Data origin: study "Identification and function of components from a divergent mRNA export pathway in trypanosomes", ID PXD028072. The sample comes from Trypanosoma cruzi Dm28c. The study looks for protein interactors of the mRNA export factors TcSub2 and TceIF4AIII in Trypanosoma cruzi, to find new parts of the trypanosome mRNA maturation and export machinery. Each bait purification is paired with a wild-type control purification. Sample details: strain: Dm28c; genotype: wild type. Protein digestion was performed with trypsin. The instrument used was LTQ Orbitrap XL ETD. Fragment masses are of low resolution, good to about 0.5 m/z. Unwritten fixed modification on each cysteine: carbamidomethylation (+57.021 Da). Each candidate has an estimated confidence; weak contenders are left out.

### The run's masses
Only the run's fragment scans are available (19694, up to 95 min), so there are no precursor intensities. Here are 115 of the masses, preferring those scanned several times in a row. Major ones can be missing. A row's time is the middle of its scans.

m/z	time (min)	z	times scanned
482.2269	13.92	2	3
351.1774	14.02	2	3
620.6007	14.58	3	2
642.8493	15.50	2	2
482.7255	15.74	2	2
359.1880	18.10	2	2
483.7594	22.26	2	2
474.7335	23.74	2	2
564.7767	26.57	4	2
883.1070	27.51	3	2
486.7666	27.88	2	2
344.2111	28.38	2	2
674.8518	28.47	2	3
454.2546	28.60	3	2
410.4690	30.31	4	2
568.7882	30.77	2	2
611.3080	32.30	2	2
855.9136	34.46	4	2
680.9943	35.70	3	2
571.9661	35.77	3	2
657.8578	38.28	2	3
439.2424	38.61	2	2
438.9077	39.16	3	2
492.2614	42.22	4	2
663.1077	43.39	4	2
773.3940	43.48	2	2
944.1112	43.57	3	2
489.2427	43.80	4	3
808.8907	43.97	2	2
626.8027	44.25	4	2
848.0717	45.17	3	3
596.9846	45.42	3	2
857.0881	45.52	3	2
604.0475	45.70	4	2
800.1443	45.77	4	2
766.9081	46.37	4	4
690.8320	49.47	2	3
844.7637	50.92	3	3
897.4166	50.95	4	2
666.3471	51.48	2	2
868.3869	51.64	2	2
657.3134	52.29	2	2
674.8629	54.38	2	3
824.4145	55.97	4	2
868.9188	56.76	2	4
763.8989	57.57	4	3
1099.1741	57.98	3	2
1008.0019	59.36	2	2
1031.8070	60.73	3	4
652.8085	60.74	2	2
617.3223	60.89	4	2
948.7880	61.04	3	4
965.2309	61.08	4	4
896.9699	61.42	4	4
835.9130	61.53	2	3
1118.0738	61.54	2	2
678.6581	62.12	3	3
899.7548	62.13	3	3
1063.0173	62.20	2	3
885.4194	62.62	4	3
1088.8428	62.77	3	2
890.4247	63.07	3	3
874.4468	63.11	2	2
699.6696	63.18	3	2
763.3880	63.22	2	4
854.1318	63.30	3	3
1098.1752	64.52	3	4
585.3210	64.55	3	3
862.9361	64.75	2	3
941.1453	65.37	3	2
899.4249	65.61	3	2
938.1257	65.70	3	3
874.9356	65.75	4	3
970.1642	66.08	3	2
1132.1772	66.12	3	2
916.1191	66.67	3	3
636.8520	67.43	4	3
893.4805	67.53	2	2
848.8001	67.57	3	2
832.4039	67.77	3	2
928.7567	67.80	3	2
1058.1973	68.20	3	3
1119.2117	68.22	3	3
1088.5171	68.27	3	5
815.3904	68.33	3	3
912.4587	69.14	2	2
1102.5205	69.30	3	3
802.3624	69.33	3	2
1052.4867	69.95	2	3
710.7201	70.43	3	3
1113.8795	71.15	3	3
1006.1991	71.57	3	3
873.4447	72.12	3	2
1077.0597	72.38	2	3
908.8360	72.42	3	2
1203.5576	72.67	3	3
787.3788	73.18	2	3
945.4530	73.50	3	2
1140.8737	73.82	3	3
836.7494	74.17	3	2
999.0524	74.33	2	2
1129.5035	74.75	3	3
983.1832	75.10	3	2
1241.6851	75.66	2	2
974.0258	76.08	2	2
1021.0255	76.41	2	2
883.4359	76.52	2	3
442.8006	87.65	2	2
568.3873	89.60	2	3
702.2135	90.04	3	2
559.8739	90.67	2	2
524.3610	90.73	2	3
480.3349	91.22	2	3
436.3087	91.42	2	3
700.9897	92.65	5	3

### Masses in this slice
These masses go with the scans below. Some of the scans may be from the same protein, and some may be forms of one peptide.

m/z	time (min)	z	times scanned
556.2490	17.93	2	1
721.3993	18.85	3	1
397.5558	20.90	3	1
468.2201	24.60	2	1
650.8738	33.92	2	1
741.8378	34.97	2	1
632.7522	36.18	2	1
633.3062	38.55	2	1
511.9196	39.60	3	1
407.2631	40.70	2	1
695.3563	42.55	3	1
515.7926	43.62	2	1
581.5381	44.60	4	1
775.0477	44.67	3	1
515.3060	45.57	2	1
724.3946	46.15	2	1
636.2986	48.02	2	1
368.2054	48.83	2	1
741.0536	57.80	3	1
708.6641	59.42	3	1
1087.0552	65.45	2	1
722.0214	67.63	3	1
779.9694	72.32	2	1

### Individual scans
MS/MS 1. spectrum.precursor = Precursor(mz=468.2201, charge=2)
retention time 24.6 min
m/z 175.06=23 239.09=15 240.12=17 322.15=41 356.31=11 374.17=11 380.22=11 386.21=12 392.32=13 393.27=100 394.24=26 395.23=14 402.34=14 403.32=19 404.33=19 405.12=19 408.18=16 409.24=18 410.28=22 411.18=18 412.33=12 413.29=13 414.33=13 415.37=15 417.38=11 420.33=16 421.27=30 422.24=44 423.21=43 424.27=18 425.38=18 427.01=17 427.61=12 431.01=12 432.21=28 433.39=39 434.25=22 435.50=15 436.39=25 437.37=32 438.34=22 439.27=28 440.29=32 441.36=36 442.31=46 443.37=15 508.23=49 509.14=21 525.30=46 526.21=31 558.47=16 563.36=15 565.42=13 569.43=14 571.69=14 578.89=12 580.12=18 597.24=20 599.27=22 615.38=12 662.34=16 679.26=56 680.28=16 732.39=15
Assignments: y1 175.06; b2-H2O 239.09; b2-NH3 240.12; y2 322.15; y3 393.27; y3 isotope 394.24; y7^2+ 404.33; y4 508.23; y4 isotope 509.14; b6-NH3 597.24; y6 679.26; y6 isotope 680.28
Top hit: QQGNDAFR
Probability: 0.99
Source protein: peptidylprolyl isomerase (C4B63_157g28, A0A2V2UN91)

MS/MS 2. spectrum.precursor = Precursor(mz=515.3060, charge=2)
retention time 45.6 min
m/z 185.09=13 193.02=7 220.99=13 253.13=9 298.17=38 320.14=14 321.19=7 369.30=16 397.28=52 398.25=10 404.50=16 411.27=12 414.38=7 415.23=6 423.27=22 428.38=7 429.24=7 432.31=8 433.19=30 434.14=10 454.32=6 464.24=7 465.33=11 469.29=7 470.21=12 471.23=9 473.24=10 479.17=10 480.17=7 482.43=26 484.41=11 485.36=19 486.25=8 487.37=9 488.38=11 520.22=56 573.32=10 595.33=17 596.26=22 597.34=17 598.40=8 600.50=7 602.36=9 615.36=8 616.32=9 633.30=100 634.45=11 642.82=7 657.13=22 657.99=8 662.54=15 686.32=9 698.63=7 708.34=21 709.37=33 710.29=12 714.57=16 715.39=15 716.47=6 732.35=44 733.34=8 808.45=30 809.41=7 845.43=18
Assignments: b2 185.09; b3 298.17; a4 369.30; b4 397.28; b4 isotope 398.25; y8^2+ 423.27; y4 433.19; y4 isotope 434.14; y5 520.22; y6-NH3 616.32; y6 633.30; y6 isotope 634.45; y7 732.35; y7 isotope 733.34; y8 845.43
Top hit: ALLVLSNSGR
Probability: 0.99
Source protein: Pyruvate kinase (TCDM_00417, V5C1M1)

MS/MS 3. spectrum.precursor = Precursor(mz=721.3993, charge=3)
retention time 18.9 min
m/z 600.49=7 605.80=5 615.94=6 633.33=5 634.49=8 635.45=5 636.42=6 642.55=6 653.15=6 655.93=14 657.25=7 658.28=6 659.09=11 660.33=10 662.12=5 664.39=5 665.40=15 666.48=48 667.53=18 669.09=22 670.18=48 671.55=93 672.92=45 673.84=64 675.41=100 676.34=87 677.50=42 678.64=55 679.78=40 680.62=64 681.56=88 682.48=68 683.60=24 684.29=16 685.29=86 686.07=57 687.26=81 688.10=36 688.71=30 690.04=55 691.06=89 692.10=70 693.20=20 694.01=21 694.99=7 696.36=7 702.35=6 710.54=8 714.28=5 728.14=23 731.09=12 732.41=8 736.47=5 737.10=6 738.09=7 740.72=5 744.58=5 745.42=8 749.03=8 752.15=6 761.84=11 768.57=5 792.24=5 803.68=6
Assignments: none made
Top hit: none found

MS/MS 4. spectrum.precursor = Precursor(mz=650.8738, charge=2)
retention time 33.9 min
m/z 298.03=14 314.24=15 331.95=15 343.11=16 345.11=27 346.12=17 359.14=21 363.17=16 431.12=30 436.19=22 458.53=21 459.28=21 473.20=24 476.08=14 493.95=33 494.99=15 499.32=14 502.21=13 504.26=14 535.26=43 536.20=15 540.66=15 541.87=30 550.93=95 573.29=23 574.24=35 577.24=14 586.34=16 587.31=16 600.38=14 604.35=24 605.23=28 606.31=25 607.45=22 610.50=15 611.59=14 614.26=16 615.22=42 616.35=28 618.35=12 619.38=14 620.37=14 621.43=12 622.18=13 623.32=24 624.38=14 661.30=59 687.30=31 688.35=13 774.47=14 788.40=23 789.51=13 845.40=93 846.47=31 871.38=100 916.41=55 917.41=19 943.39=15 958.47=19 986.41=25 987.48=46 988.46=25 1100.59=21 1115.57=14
Assignments: b3 314.24; y3 343.11; y4 499.32; y11^2+ 550.93; a7 586.34; y12^2+ 600.38; b7 614.26; y6 687.30; y6 isotope 688.35; y7 788.40; y7 isotope 789.51; y8 845.40; y8 isotope 846.47; y9 916.41; y9 isotope 917.41; b10 958.47; y10 987.48; y10 isotope 988.46; y11 1100.59
Top hit: TVIAAGTGMRPVK
Probability: 0.99
Source protein: peptidylprolyl isomerase (C4B63_157g28, A0A2V2UN91)

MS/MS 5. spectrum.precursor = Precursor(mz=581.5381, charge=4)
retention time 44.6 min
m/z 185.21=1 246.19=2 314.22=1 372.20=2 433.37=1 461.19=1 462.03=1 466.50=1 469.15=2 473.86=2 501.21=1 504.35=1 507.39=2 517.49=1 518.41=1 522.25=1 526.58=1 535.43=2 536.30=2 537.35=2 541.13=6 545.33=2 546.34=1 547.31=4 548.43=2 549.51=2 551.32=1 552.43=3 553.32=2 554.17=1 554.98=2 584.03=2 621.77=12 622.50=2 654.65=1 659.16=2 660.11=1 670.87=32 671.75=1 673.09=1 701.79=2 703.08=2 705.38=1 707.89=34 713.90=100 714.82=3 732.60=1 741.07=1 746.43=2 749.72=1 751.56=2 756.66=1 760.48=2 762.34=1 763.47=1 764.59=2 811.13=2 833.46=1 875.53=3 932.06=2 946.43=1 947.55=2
Assignments: y12^3+ 469.15; y13^3+ 507.39; y14^3+ 541.13; y15^3+ 584.03; y16^3+ or y10-H2O^2+ 621.77; y17^3+ 670.87; y18-H2O^3+ 707.89; y18^3+ 713.90; y14^2+ 811.13; y15^2+ 875.53; y16^2+ 932.06
Top hit: AIEFLETDSGLKEEEKEEAR
Probability: 0.99
Source protein: peptidylprolyl isomerase (C4B63_157g28, A0A2V2UN91)

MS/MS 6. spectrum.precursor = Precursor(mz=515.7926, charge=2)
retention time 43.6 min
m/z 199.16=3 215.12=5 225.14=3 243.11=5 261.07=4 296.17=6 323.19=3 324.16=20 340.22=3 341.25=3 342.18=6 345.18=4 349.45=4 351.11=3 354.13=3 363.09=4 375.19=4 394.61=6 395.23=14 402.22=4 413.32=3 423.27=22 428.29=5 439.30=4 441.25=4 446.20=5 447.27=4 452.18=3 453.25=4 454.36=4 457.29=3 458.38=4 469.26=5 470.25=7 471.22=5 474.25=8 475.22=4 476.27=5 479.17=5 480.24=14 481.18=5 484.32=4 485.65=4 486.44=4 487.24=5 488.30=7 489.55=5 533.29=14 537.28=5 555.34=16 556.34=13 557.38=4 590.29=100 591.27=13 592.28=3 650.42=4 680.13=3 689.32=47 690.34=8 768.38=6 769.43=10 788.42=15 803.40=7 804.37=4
Assignments: a2 215.12; b2-H2O 225.14; b2 243.11; b3-H2O 324.16; b3 342.18; y3 363.09; a4 413.32; b4-H2O 423.27; b4 441.25; y4 476.27; b5-H2O 480.24; b5-H2O isotope 481.18; y5 533.29; b6-H2O 537.28; b6 555.34; y6 590.29; y6 isotope 591.27; b7-H2O 650.42; y7 689.32; y7 isotope 690.34; a8 769.43; y8 788.42
Top hit: ELVVGGLESK
Probability: 0.99
Source protein: Flagellar attachment zone protein 1 (TCDM_07343, V5BAB9)

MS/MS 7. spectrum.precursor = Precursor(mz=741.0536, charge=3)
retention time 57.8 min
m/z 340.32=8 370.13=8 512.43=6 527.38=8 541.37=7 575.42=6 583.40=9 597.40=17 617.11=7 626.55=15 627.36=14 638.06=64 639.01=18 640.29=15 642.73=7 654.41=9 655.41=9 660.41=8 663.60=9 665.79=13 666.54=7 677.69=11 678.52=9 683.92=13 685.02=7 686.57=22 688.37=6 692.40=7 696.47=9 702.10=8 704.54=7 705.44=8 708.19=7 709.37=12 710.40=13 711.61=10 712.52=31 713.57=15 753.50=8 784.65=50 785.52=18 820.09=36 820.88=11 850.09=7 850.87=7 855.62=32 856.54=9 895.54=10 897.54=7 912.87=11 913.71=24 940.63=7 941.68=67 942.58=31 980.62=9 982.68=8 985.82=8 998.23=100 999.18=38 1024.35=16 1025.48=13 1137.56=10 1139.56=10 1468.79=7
Assignments: b3 340.32; b5 512.43; b6 583.40; y10^2+ 638.06; b7 654.41; y18^3+ 665.79; y11^2+ 686.57; b8 753.50; y13^2+ 784.65; y14^2+ 820.09; y15^2+ 855.62; y7 895.54; y16^2+ 912.87; y17^2+ 941.68; y18^2+ 998.23; y8 or b19^2+ 1024.35; y9 1137.56; y12 1468.79
Top hit: LILGDAAVPPHLEQCLSTMR
Probability: 0.99
Source protein: peptidylprolyl isomerase (C4B63_157g28, A0A2V2UN91)

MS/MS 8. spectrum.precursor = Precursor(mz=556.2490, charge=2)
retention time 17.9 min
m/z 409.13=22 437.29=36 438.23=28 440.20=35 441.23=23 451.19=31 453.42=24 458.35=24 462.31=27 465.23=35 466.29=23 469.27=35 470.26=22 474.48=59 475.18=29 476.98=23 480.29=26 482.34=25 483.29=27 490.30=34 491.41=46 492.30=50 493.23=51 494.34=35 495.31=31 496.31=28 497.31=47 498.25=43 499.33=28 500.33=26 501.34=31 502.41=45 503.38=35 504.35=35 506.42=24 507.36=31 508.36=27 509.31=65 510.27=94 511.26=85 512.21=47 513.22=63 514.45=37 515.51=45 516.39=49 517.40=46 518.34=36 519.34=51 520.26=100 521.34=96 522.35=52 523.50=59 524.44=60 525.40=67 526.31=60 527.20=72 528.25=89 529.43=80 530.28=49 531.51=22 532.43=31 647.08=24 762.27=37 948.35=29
Assignments: b4 465.23; b8^2+ 483.29; y6 762.27; y8 or b8-NH3 948.35
Top hit: YGEDENKEK
Probability: 0.75
Source protein: Pyruvate kinase (TCDM_00417, V5C1M1), if the peptide is right

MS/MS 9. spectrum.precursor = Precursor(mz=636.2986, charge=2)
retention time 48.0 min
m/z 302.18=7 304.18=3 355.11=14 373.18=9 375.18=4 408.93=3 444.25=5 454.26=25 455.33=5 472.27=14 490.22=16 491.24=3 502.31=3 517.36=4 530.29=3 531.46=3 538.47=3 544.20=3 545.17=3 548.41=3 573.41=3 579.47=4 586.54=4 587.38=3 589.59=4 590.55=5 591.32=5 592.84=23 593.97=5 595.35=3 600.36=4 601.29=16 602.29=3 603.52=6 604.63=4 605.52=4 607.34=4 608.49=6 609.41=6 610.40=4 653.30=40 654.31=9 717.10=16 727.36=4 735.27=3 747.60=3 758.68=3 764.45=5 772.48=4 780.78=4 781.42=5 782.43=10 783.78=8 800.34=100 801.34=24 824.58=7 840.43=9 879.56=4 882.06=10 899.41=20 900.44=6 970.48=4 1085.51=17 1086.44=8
Assignments: b3 302.18; y2 304.18; b4-H2O 355.11; b4 373.18; y3 375.18; a5 444.25; b5-H2O 454.26; b5-H2O isotope 455.33; b5 472.27; y4 490.22; y4 isotope 491.24; y10^2+ 592.84; b6-H2O 601.29; b6-H2O isotope 602.29; y5 653.30; y5 isotope 654.31; b7-H2O 764.45; b7 782.43; y6 800.34; y6 isotope 801.34; y7 899.41; y7 isotope 900.44; y8 970.48; y9 1085.51; y9 isotope 1086.44
Top hit: SVDAVFYDAER
Probability: 0.99
Source protein: Pyruvate kinase (TCDM_00417, V5C1M1)

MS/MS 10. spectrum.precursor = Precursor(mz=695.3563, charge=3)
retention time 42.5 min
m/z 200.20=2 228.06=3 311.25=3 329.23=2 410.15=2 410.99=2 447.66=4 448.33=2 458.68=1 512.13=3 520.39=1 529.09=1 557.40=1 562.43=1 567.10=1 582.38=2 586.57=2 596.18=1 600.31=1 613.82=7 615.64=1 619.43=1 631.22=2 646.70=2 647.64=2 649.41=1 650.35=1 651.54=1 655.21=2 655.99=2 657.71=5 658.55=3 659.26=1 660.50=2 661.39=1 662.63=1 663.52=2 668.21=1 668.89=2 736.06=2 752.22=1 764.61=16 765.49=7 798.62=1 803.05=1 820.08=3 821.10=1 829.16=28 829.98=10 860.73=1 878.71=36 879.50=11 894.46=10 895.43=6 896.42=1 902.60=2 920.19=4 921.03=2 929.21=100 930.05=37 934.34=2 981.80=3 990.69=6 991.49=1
Assignments: b2 228.06; b3-H2O 311.25; b4-H2O 410.15; y8^2+ 447.66; y13^2+ 736.06; y14^2+ 764.61; y15^2+ 829.16; y16^2+ 878.71; y8 894.46; y8 isotope 895.43; y17^2+ 929.21
Top hit: NLTVEGVGYEKPGYETTVK
Probability: 0.99
Source protein: peptidylprolyl isomerase (C4B63_157g28, A0A2V2UN91)

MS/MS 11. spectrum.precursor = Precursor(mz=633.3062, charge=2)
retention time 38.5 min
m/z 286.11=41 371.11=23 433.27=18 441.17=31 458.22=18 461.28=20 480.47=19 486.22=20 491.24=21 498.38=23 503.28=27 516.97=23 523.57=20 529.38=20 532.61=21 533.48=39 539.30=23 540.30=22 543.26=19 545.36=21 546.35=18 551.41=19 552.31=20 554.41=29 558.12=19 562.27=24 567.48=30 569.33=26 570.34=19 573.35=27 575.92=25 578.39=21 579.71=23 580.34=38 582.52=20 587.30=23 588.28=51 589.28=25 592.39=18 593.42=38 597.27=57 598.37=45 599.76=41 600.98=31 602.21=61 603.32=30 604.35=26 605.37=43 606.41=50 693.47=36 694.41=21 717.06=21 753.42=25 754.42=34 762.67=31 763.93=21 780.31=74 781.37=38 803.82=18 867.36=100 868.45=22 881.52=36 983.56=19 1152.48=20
Assignments: b3 286.11; a4 371.11; a5 458.22; b5 486.22; y5 562.27; b6 573.35; y6 693.47; y6 isotope 694.41; y7 780.31; y7 isotope 781.37; y8 867.36; y8 isotope 868.45; y11 1152.48
Top hit: IGDLSSMQEGTK
Probability: 0.99
Source protein: asparagine--tRNA ligase (TCDM_04713, V5DGS5)

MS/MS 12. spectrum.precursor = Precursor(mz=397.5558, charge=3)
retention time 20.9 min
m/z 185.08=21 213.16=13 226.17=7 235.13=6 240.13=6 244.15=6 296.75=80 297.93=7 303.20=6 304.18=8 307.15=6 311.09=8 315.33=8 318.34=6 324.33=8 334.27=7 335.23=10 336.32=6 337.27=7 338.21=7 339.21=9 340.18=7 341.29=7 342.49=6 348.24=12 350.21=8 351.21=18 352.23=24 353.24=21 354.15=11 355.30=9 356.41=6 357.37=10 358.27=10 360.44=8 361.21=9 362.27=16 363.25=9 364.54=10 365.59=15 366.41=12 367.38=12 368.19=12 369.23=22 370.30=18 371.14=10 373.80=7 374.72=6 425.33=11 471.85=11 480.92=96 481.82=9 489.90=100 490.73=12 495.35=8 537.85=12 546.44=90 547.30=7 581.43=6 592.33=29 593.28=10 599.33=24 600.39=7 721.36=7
Assignments: a2 185.08; b2 213.16; y2-H2O 226.17; y2 244.15; y5^2+ 296.75; y6^2+ 361.21; y7^2+ 425.33; y8-H2O^2+ 480.92; y8^2+ 489.90; y4 495.35; y9^2+ 546.44; y5 592.33; y5 isotope 593.28; b5 599.33; b5 isotope 600.39; y6 721.36
Top hit: VLEKEPHNPK
Probability: 0.99
Source protein: peptidylprolyl isomerase (C4B63_157g28, A0A2V2UN91)

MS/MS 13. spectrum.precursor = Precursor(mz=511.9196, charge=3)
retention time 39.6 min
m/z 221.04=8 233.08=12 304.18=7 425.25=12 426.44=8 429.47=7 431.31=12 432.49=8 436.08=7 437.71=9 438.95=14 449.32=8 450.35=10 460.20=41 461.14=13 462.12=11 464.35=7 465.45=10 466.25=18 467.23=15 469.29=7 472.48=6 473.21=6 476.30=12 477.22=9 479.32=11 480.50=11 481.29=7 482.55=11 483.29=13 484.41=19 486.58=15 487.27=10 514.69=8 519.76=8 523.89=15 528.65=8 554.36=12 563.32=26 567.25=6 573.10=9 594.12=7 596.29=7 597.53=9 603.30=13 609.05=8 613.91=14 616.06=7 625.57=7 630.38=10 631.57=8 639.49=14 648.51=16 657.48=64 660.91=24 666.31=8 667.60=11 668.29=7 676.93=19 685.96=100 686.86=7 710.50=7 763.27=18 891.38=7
Assignments: b2 221.04; y2 304.18; y4 460.20; y4 isotope 461.14; y10^2+ 514.69; y11^2+ 563.32; y12^2+ 613.91; b13^2+ 616.06; y6 630.38; y13^2+ 657.48; y14^2+ 685.96; y9 891.38
Top hit: YGSTPHGGFGLGVER
Probability: 0.99
Source protein: asparagine--tRNA ligase (TCDM_04713, V5DGS5)

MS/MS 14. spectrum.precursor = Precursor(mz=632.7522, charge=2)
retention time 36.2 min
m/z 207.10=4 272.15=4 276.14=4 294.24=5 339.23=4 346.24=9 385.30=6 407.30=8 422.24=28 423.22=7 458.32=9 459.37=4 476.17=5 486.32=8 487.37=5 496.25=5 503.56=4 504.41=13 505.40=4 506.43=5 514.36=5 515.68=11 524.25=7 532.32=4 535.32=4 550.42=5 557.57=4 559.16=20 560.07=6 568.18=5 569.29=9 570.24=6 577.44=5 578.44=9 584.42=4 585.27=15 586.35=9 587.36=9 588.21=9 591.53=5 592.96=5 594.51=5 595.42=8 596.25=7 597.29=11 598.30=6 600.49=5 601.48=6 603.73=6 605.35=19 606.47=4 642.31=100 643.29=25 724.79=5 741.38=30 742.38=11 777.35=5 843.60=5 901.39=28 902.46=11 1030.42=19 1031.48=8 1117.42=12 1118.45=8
Assignments: a2 207.10; b3-H2O 346.24; y3 422.24; y3 isotope 423.22; a4 496.25; y8^2+ 515.68; b4 524.25; y9^2+ 559.16; y4-NH3 568.18; y4 585.27; b5-H2O 605.35; b5-H2O isotope 606.47; y5 642.31; y5 isotope 643.29; y6 741.38; y6 isotope 742.38; y7 901.39; y7 isotope 902.46; y8 1030.42; y8 isotope 1031.48; y9 1117.42; b9 1118.45
Top hit: FSECVGYCDK
Probability: 0.99
Source protein: peptidylprolyl isomerase (C4B63_157g28, A0A2V2UN91)

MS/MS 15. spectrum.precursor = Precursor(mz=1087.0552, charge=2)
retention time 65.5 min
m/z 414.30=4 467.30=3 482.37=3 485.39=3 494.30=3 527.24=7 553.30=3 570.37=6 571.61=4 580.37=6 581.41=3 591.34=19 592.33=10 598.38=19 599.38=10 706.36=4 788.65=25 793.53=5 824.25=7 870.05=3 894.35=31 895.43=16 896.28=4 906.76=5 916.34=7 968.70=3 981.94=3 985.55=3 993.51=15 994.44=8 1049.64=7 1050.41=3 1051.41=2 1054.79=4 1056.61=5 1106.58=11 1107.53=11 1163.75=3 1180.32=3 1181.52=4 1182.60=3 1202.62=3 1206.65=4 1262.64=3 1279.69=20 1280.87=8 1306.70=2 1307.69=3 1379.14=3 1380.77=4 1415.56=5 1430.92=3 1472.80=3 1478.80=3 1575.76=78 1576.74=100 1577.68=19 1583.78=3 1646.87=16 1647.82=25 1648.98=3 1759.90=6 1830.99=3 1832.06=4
Assignments: b5 414.30; y4 494.30; b6 527.24; a7 570.37; b7-H2O 580.37; b7-H2O isotope 581.41; y5 591.34; b7 598.38; b7 isotope 599.38; y6 706.36; y15^2+ 788.65; y8 894.35; y8 isotope 895.43; y9 993.51; y9 isotope 994.44; b12-H2O 1049.64; y10 1106.58; b14-NH3 1262.64; b14 1279.69; b14 isotope 1280.87; y12 1306.70; b15 1380.77; y14 1478.80; y15 1575.76; y16 1646.87; y17 1759.90; y18 1830.99; y18 isotope 1832.06
Top hit: DGGIALAPGDTVLVTSDPAFEK
Probability: 0.99
Source protein: Pyruvate kinase (TCDM_00417, V5C1M1)

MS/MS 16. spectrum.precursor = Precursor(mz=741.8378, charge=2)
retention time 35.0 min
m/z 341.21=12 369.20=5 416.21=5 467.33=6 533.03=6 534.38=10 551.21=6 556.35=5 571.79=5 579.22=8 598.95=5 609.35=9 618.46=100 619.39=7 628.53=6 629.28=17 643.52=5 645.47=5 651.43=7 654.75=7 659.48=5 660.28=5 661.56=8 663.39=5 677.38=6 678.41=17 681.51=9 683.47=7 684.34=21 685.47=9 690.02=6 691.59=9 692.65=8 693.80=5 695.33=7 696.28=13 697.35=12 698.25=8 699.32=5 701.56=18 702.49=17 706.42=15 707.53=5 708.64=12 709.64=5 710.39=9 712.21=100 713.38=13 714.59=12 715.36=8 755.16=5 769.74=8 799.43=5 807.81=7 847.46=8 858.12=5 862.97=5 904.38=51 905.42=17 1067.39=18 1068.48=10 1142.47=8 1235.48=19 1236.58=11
Assignments: y3 341.21; b4 416.21; y11^2+ 534.38; a5 551.21; y6 556.35; b5 579.22; y13-H2O^2+ or y7-H2O 609.35; y13^2+ 618.46; y8 684.34; y8 isotope 685.47; y9 847.46; y10 904.38; y10 isotope 905.42; y11 1067.39; y11 isotope 1068.48; b12 1142.47; y13 1235.48; y13 isotope 1236.58
Top hit: CSPAYGYGAAGSPPK
Probability: 0.99
Source protein: peptidylprolyl isomerase (C4B63_157g28, A0A2V2UN91)

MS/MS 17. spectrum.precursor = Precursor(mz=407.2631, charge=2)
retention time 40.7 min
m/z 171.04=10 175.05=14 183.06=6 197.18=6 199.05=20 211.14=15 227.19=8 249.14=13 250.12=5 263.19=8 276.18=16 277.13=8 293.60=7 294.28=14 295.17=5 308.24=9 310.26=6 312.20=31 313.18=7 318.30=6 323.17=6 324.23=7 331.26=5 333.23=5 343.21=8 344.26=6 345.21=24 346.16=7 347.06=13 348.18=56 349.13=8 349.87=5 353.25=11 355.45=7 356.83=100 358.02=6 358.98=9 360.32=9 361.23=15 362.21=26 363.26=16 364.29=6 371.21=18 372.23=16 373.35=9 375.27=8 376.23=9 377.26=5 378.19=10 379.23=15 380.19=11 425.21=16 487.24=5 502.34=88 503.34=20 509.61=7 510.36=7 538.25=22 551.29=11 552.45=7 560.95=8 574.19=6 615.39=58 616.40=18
Assignments: a2 171.04; y1 175.05; b2 199.05; y2 276.18; y5^2+ 308.24; b3 312.20; y6^2+ 356.83; y3-H2O 371.21; b4 425.21; y4 502.34; y4 isotope 503.34; b5 538.25; y5 615.39; y5 isotope 616.40
Top hit: TPLLLTR
Probability: 0.45
Other possibilities: TPILLTR [0.45]; TPLIITR [0.10]
These differ only by I and L, which have the same mass.
Source protein: peptidylprolyl isomerase (C4B63_157g28, A0A2V2UN91)

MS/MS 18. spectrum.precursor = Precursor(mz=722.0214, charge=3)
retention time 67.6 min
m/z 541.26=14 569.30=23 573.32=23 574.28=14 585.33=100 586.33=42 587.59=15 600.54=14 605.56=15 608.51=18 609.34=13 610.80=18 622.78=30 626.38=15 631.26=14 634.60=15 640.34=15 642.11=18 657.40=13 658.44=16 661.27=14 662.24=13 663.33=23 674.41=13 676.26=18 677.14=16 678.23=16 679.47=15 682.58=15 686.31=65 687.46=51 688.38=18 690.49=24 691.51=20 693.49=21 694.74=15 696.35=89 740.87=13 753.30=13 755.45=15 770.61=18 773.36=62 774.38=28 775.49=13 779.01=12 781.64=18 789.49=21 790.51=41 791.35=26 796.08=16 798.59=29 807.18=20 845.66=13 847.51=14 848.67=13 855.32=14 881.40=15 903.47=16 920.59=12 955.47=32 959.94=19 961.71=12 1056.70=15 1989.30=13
Assignments: a5 541.26; b5 569.30; y5 585.33; y5 isotope 586.33; y10^2+ 587.59; b11-H2O^2+ or b6-H2O 608.51; y11^2+ 622.78; b6 626.38; b12^2+ 674.41; y6 686.31; y12^2+ 696.35; b7-H2O 755.45; b7 773.36; b7 isotope 774.38; b14-H2O^2+ 781.64; y14-H2O^2+ 789.49; b14^2+ 790.51; y14^2+ 798.59; y15^2+ 855.32; b16^2+ or b8-NH3 903.47; b8 920.59; y17-H2O^2+ 959.94
Top hit: VQDLLGFFANQNMTPESPR
Probability: 0.90
Source protein: asparagine--tRNA ligase (TCDM_04713, V5DGS5)

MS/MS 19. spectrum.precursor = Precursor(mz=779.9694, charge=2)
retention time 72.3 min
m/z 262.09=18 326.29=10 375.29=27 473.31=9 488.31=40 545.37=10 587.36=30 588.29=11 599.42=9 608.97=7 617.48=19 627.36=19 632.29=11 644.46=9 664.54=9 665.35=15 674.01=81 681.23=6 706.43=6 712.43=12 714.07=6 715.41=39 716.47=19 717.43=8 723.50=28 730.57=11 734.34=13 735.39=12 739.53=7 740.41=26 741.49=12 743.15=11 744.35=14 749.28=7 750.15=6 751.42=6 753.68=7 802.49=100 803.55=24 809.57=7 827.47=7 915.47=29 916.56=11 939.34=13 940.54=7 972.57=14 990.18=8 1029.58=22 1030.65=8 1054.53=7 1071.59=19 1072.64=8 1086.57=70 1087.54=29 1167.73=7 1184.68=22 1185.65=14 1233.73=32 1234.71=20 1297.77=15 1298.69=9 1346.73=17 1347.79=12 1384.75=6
Assignments: y2 262.09; b3 326.29; y3 375.29; b4 473.31; y4 488.31; y5 587.36; y5 isotope 588.29; y11^2+ 617.48; b6-NH3 627.36; b6 644.46; y12^2+ 674.01; y6 715.41; y6 isotope 716.47; y13^2+ 730.57; b7-H2O 739.53; b7-NH3 740.41; b7-NH3 isotope 741.49; y7 802.49; y7 isotope 803.55; b8-NH3 827.47; y8 915.47; y8 isotope 916.56; b9 972.57; y9 1029.58; y9 isotope 1030.65; b10-NH3 1054.53; b10 1071.59; b10 isotope 1072.64; y10 1086.57; y10 isotope 1087.54; b11-NH3 1167.73; b11 1184.68; b11 isotope 1185.65; y11 1233.73; y11 isotope 1234.71; b12 1297.77; b12 isotope 1298.69; y12 1346.73; y12 isotope 1347.79; b13 1384.75
Top hit: VILFGNLSQVLLSR
Probability: 0.99
Source protein: peptidylprolyl isomerase (C4B63_157g28, A0A2V2UN91)

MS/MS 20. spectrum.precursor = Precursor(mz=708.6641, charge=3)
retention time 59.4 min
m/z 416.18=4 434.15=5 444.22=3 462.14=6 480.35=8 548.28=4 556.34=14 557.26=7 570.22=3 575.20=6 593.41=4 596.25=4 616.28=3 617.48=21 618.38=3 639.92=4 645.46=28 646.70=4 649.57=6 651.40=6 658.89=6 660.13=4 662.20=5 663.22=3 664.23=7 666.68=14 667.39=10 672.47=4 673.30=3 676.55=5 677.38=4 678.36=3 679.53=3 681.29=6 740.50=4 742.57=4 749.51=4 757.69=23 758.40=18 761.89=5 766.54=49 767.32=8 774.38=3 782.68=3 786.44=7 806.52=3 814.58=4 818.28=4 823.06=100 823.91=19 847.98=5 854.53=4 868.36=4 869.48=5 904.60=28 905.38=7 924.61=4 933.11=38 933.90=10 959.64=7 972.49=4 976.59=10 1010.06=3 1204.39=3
Assignments: b5 480.35; y4 556.34; y4 isotope 557.26; b6 593.41; y10^2+ 617.48; y17-H2O^3+ 645.46; y11^2+ 666.68; y13^2+ 766.54; b8-H2O 774.38; y6 786.44; y14^2+ 823.06; y15^2+ 904.60; y16^2+ 933.11; y8 972.49; y17^2+ 976.59
Top hit: DGSGYIQAVFNGETEPFHR
Probability: 0.99
Source protein: asparagine--tRNA ligase (TCDM_04713, V5DGS5)

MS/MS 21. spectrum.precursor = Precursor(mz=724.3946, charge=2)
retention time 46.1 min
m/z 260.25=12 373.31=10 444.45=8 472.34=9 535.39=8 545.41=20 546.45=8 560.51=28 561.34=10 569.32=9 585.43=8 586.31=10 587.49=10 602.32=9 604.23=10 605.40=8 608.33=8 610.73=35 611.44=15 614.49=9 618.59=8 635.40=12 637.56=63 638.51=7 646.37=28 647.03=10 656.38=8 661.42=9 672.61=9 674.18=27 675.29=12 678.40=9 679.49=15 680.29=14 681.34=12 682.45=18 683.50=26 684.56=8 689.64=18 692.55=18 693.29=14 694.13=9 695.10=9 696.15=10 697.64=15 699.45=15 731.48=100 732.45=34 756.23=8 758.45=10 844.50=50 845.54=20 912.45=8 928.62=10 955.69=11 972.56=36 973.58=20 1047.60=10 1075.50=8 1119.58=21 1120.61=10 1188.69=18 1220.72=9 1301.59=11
Assignments: y2 260.25; y3 373.31; y4 444.45; y5 545.41; y5 isotope 546.45; y10^2+ 560.51; b6-H2O 586.31; b6 604.23; y11^2+ 610.73; y12-H2O^2+ 637.56; y12^2+ 646.37; y6-H2O 656.38; y6 674.18; y6 isotope 675.29; y13^2+ 696.15; b7-H2O 699.45; y7 731.48; y7 isotope 732.45; b8-H2O 756.23; y8 844.50; y8 isotope 845.54; y9 972.56; y9 isotope 973.58; b11 1075.50; y10 1119.58; y10 isotope 1120.61; b12 1188.69; y11 1220.72; b13 1301.59
Top hit: GVATM[Oxidation]QIGETAILK
Probability: 0.99
Source protein: peptidylprolyl isomerase (C4B63_157g28, A0A2V2UN91)

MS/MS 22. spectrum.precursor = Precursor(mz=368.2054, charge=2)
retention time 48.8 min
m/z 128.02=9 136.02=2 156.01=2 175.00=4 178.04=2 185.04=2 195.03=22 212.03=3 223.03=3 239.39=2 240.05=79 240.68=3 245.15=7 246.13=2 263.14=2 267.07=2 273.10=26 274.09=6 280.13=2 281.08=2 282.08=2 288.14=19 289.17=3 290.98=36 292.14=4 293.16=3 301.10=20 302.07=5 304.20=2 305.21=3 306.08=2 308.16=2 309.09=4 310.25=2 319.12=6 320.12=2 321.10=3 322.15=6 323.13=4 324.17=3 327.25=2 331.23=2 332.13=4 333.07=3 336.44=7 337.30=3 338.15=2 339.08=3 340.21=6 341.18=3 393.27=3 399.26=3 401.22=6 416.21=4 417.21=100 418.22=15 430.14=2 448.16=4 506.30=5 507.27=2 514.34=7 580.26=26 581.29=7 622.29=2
Assignments: none made
Top hit: not identified

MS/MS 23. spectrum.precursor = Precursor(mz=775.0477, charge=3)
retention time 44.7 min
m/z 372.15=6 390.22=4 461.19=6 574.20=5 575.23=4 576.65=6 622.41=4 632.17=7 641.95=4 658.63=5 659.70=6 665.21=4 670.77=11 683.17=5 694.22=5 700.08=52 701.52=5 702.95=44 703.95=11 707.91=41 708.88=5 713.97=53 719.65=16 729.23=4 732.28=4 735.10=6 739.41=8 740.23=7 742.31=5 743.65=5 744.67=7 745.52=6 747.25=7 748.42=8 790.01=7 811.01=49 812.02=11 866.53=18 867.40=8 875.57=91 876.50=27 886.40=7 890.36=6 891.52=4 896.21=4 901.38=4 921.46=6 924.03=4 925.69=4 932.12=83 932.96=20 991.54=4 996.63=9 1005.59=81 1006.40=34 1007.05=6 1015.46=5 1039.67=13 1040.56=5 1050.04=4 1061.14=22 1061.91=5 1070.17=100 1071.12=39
Same neutral mass as scan 5, at another charge and at about the same time. Shared peaks include that scan's y14^2+, y15^2+, y16^2+, y17^3+ and y18^3+.
Assignments: b4 461.19; y17^3+ 670.77; y12^2+ 702.95; y18^3+ 713.97; y14^2+ 811.01; y15-H2O^2+ 866.53; y15^2+ 875.57; y7 890.36; y7 isotope 891.52; y16^2+ 932.12; y17-H2O^2+ 996.63; y17^2+ 1005.59; b18^2+ 1039.67; y18-H2O^2+ 1061.14; y18^2+ 1070.17
Top hit: AIEFLETDSGLKEEEKEEAR
Probability: 0.90
Source protein: peptidylprolyl isomerase (C4B63_157g28, A0A2V2UN91)

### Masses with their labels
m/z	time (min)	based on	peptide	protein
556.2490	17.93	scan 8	YGEDENKEK (uncertain)	Pyruvate kinase (V5C1M1), if the peptide is right
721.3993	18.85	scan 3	unassigned	-
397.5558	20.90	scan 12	VLEKEPHNPK	peptidylprolyl isomerase (A0A2V2UN91)
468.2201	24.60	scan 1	QQGNDAFR	peptidylprolyl isomerase (A0A2V2UN91)
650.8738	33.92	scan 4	TVIAAGTGMRPVK	peptidylprolyl isomerase (A0A2V2UN91)
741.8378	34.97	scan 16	CSPAYGYGAAGSPPK	peptidylprolyl isomerase (A0A2V2UN91)
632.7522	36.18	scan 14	FSECVGYCDK	peptidylprolyl isomerase (A0A2V2UN91)
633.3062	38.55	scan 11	IGDLSSMQEGTK	asparagine--tRNA ligase (V5DGS5)
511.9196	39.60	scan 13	YGSTPHGGFGLGVER	asparagine--tRNA ligase (V5DGS5)
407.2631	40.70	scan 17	TPLLLTR (I or L uncertain)	peptidylprolyl isomerase (A0A2V2UN91)
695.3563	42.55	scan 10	NLTVEGVGYEKPGYETTVK	peptidylprolyl isomerase (A0A2V2UN91)
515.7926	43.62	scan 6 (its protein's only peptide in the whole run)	ELVVGGLESK	Flagellar attachment zone protein 1 (V5BAB9) (rests on one peptide)
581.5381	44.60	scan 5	AIEFLETDSGLKEEEKEEAR	peptidylprolyl isomerase (A0A2V2UN91)
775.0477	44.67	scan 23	AIEFLETDSGLKEEEKEEAR	peptidylprolyl isomerase (A0A2V2UN91)
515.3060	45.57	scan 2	ALLVLSNSGR	Pyruvate kinase (V5C1M1)
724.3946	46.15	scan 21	GVATM[Oxidation]QIGETAILK	peptidylprolyl isomerase (A0A2V2UN91)
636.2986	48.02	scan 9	SVDAVFYDAER	Pyruvate kinase (V5C1M1)
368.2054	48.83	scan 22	unassigned	-
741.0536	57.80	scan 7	LILGDAAVPPHLEQCLSTMR	peptidylprolyl isomerase (A0A2V2UN91)
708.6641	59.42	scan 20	DGSGYIQAVFNGETEPFHR	asparagine--tRNA ligase (V5DGS5)
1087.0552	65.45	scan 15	DGGIALAPGDTVLVTSDPAFEK	Pyruvate kinase (V5C1M1)
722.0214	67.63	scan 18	VQDLLGFFANQNMTPESPR	asparagine--tRNA ligase (V5DGS5)
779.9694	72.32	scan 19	VILFGNLSQVLLSR	peptidylprolyl isomerase (A0A2V2UN91)

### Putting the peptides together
- Scans 1, 4, 5, 7, 10, 12, 14, 16, 17, 19, 21 and 23: 11 peptides of peptidylprolyl isomerase (C4B63_157g28, A0A2V2UN91). These scans cover residues 17-23, 75-87, 132-160, 193-211, 235-254, 314-321, 335-354, 358-371 and 374-393 of its 456 residues.
- Scans 2, 9 and 15: 3 peptides of Pyruvate kinase (TCDM_00417, V5C1M1). These scans cover residues 97-118, 396-405 and 437-447 of its 499 residues. Scan 8 may belong here too.
- Scans 11, 13, 18 and 20: 4 peptides of asparagine--tRNA ligase (TCDM_04713, V5DGS5). These scans cover residues 106-124, 305-316, 339-357 and 705-719 of its 745 residues.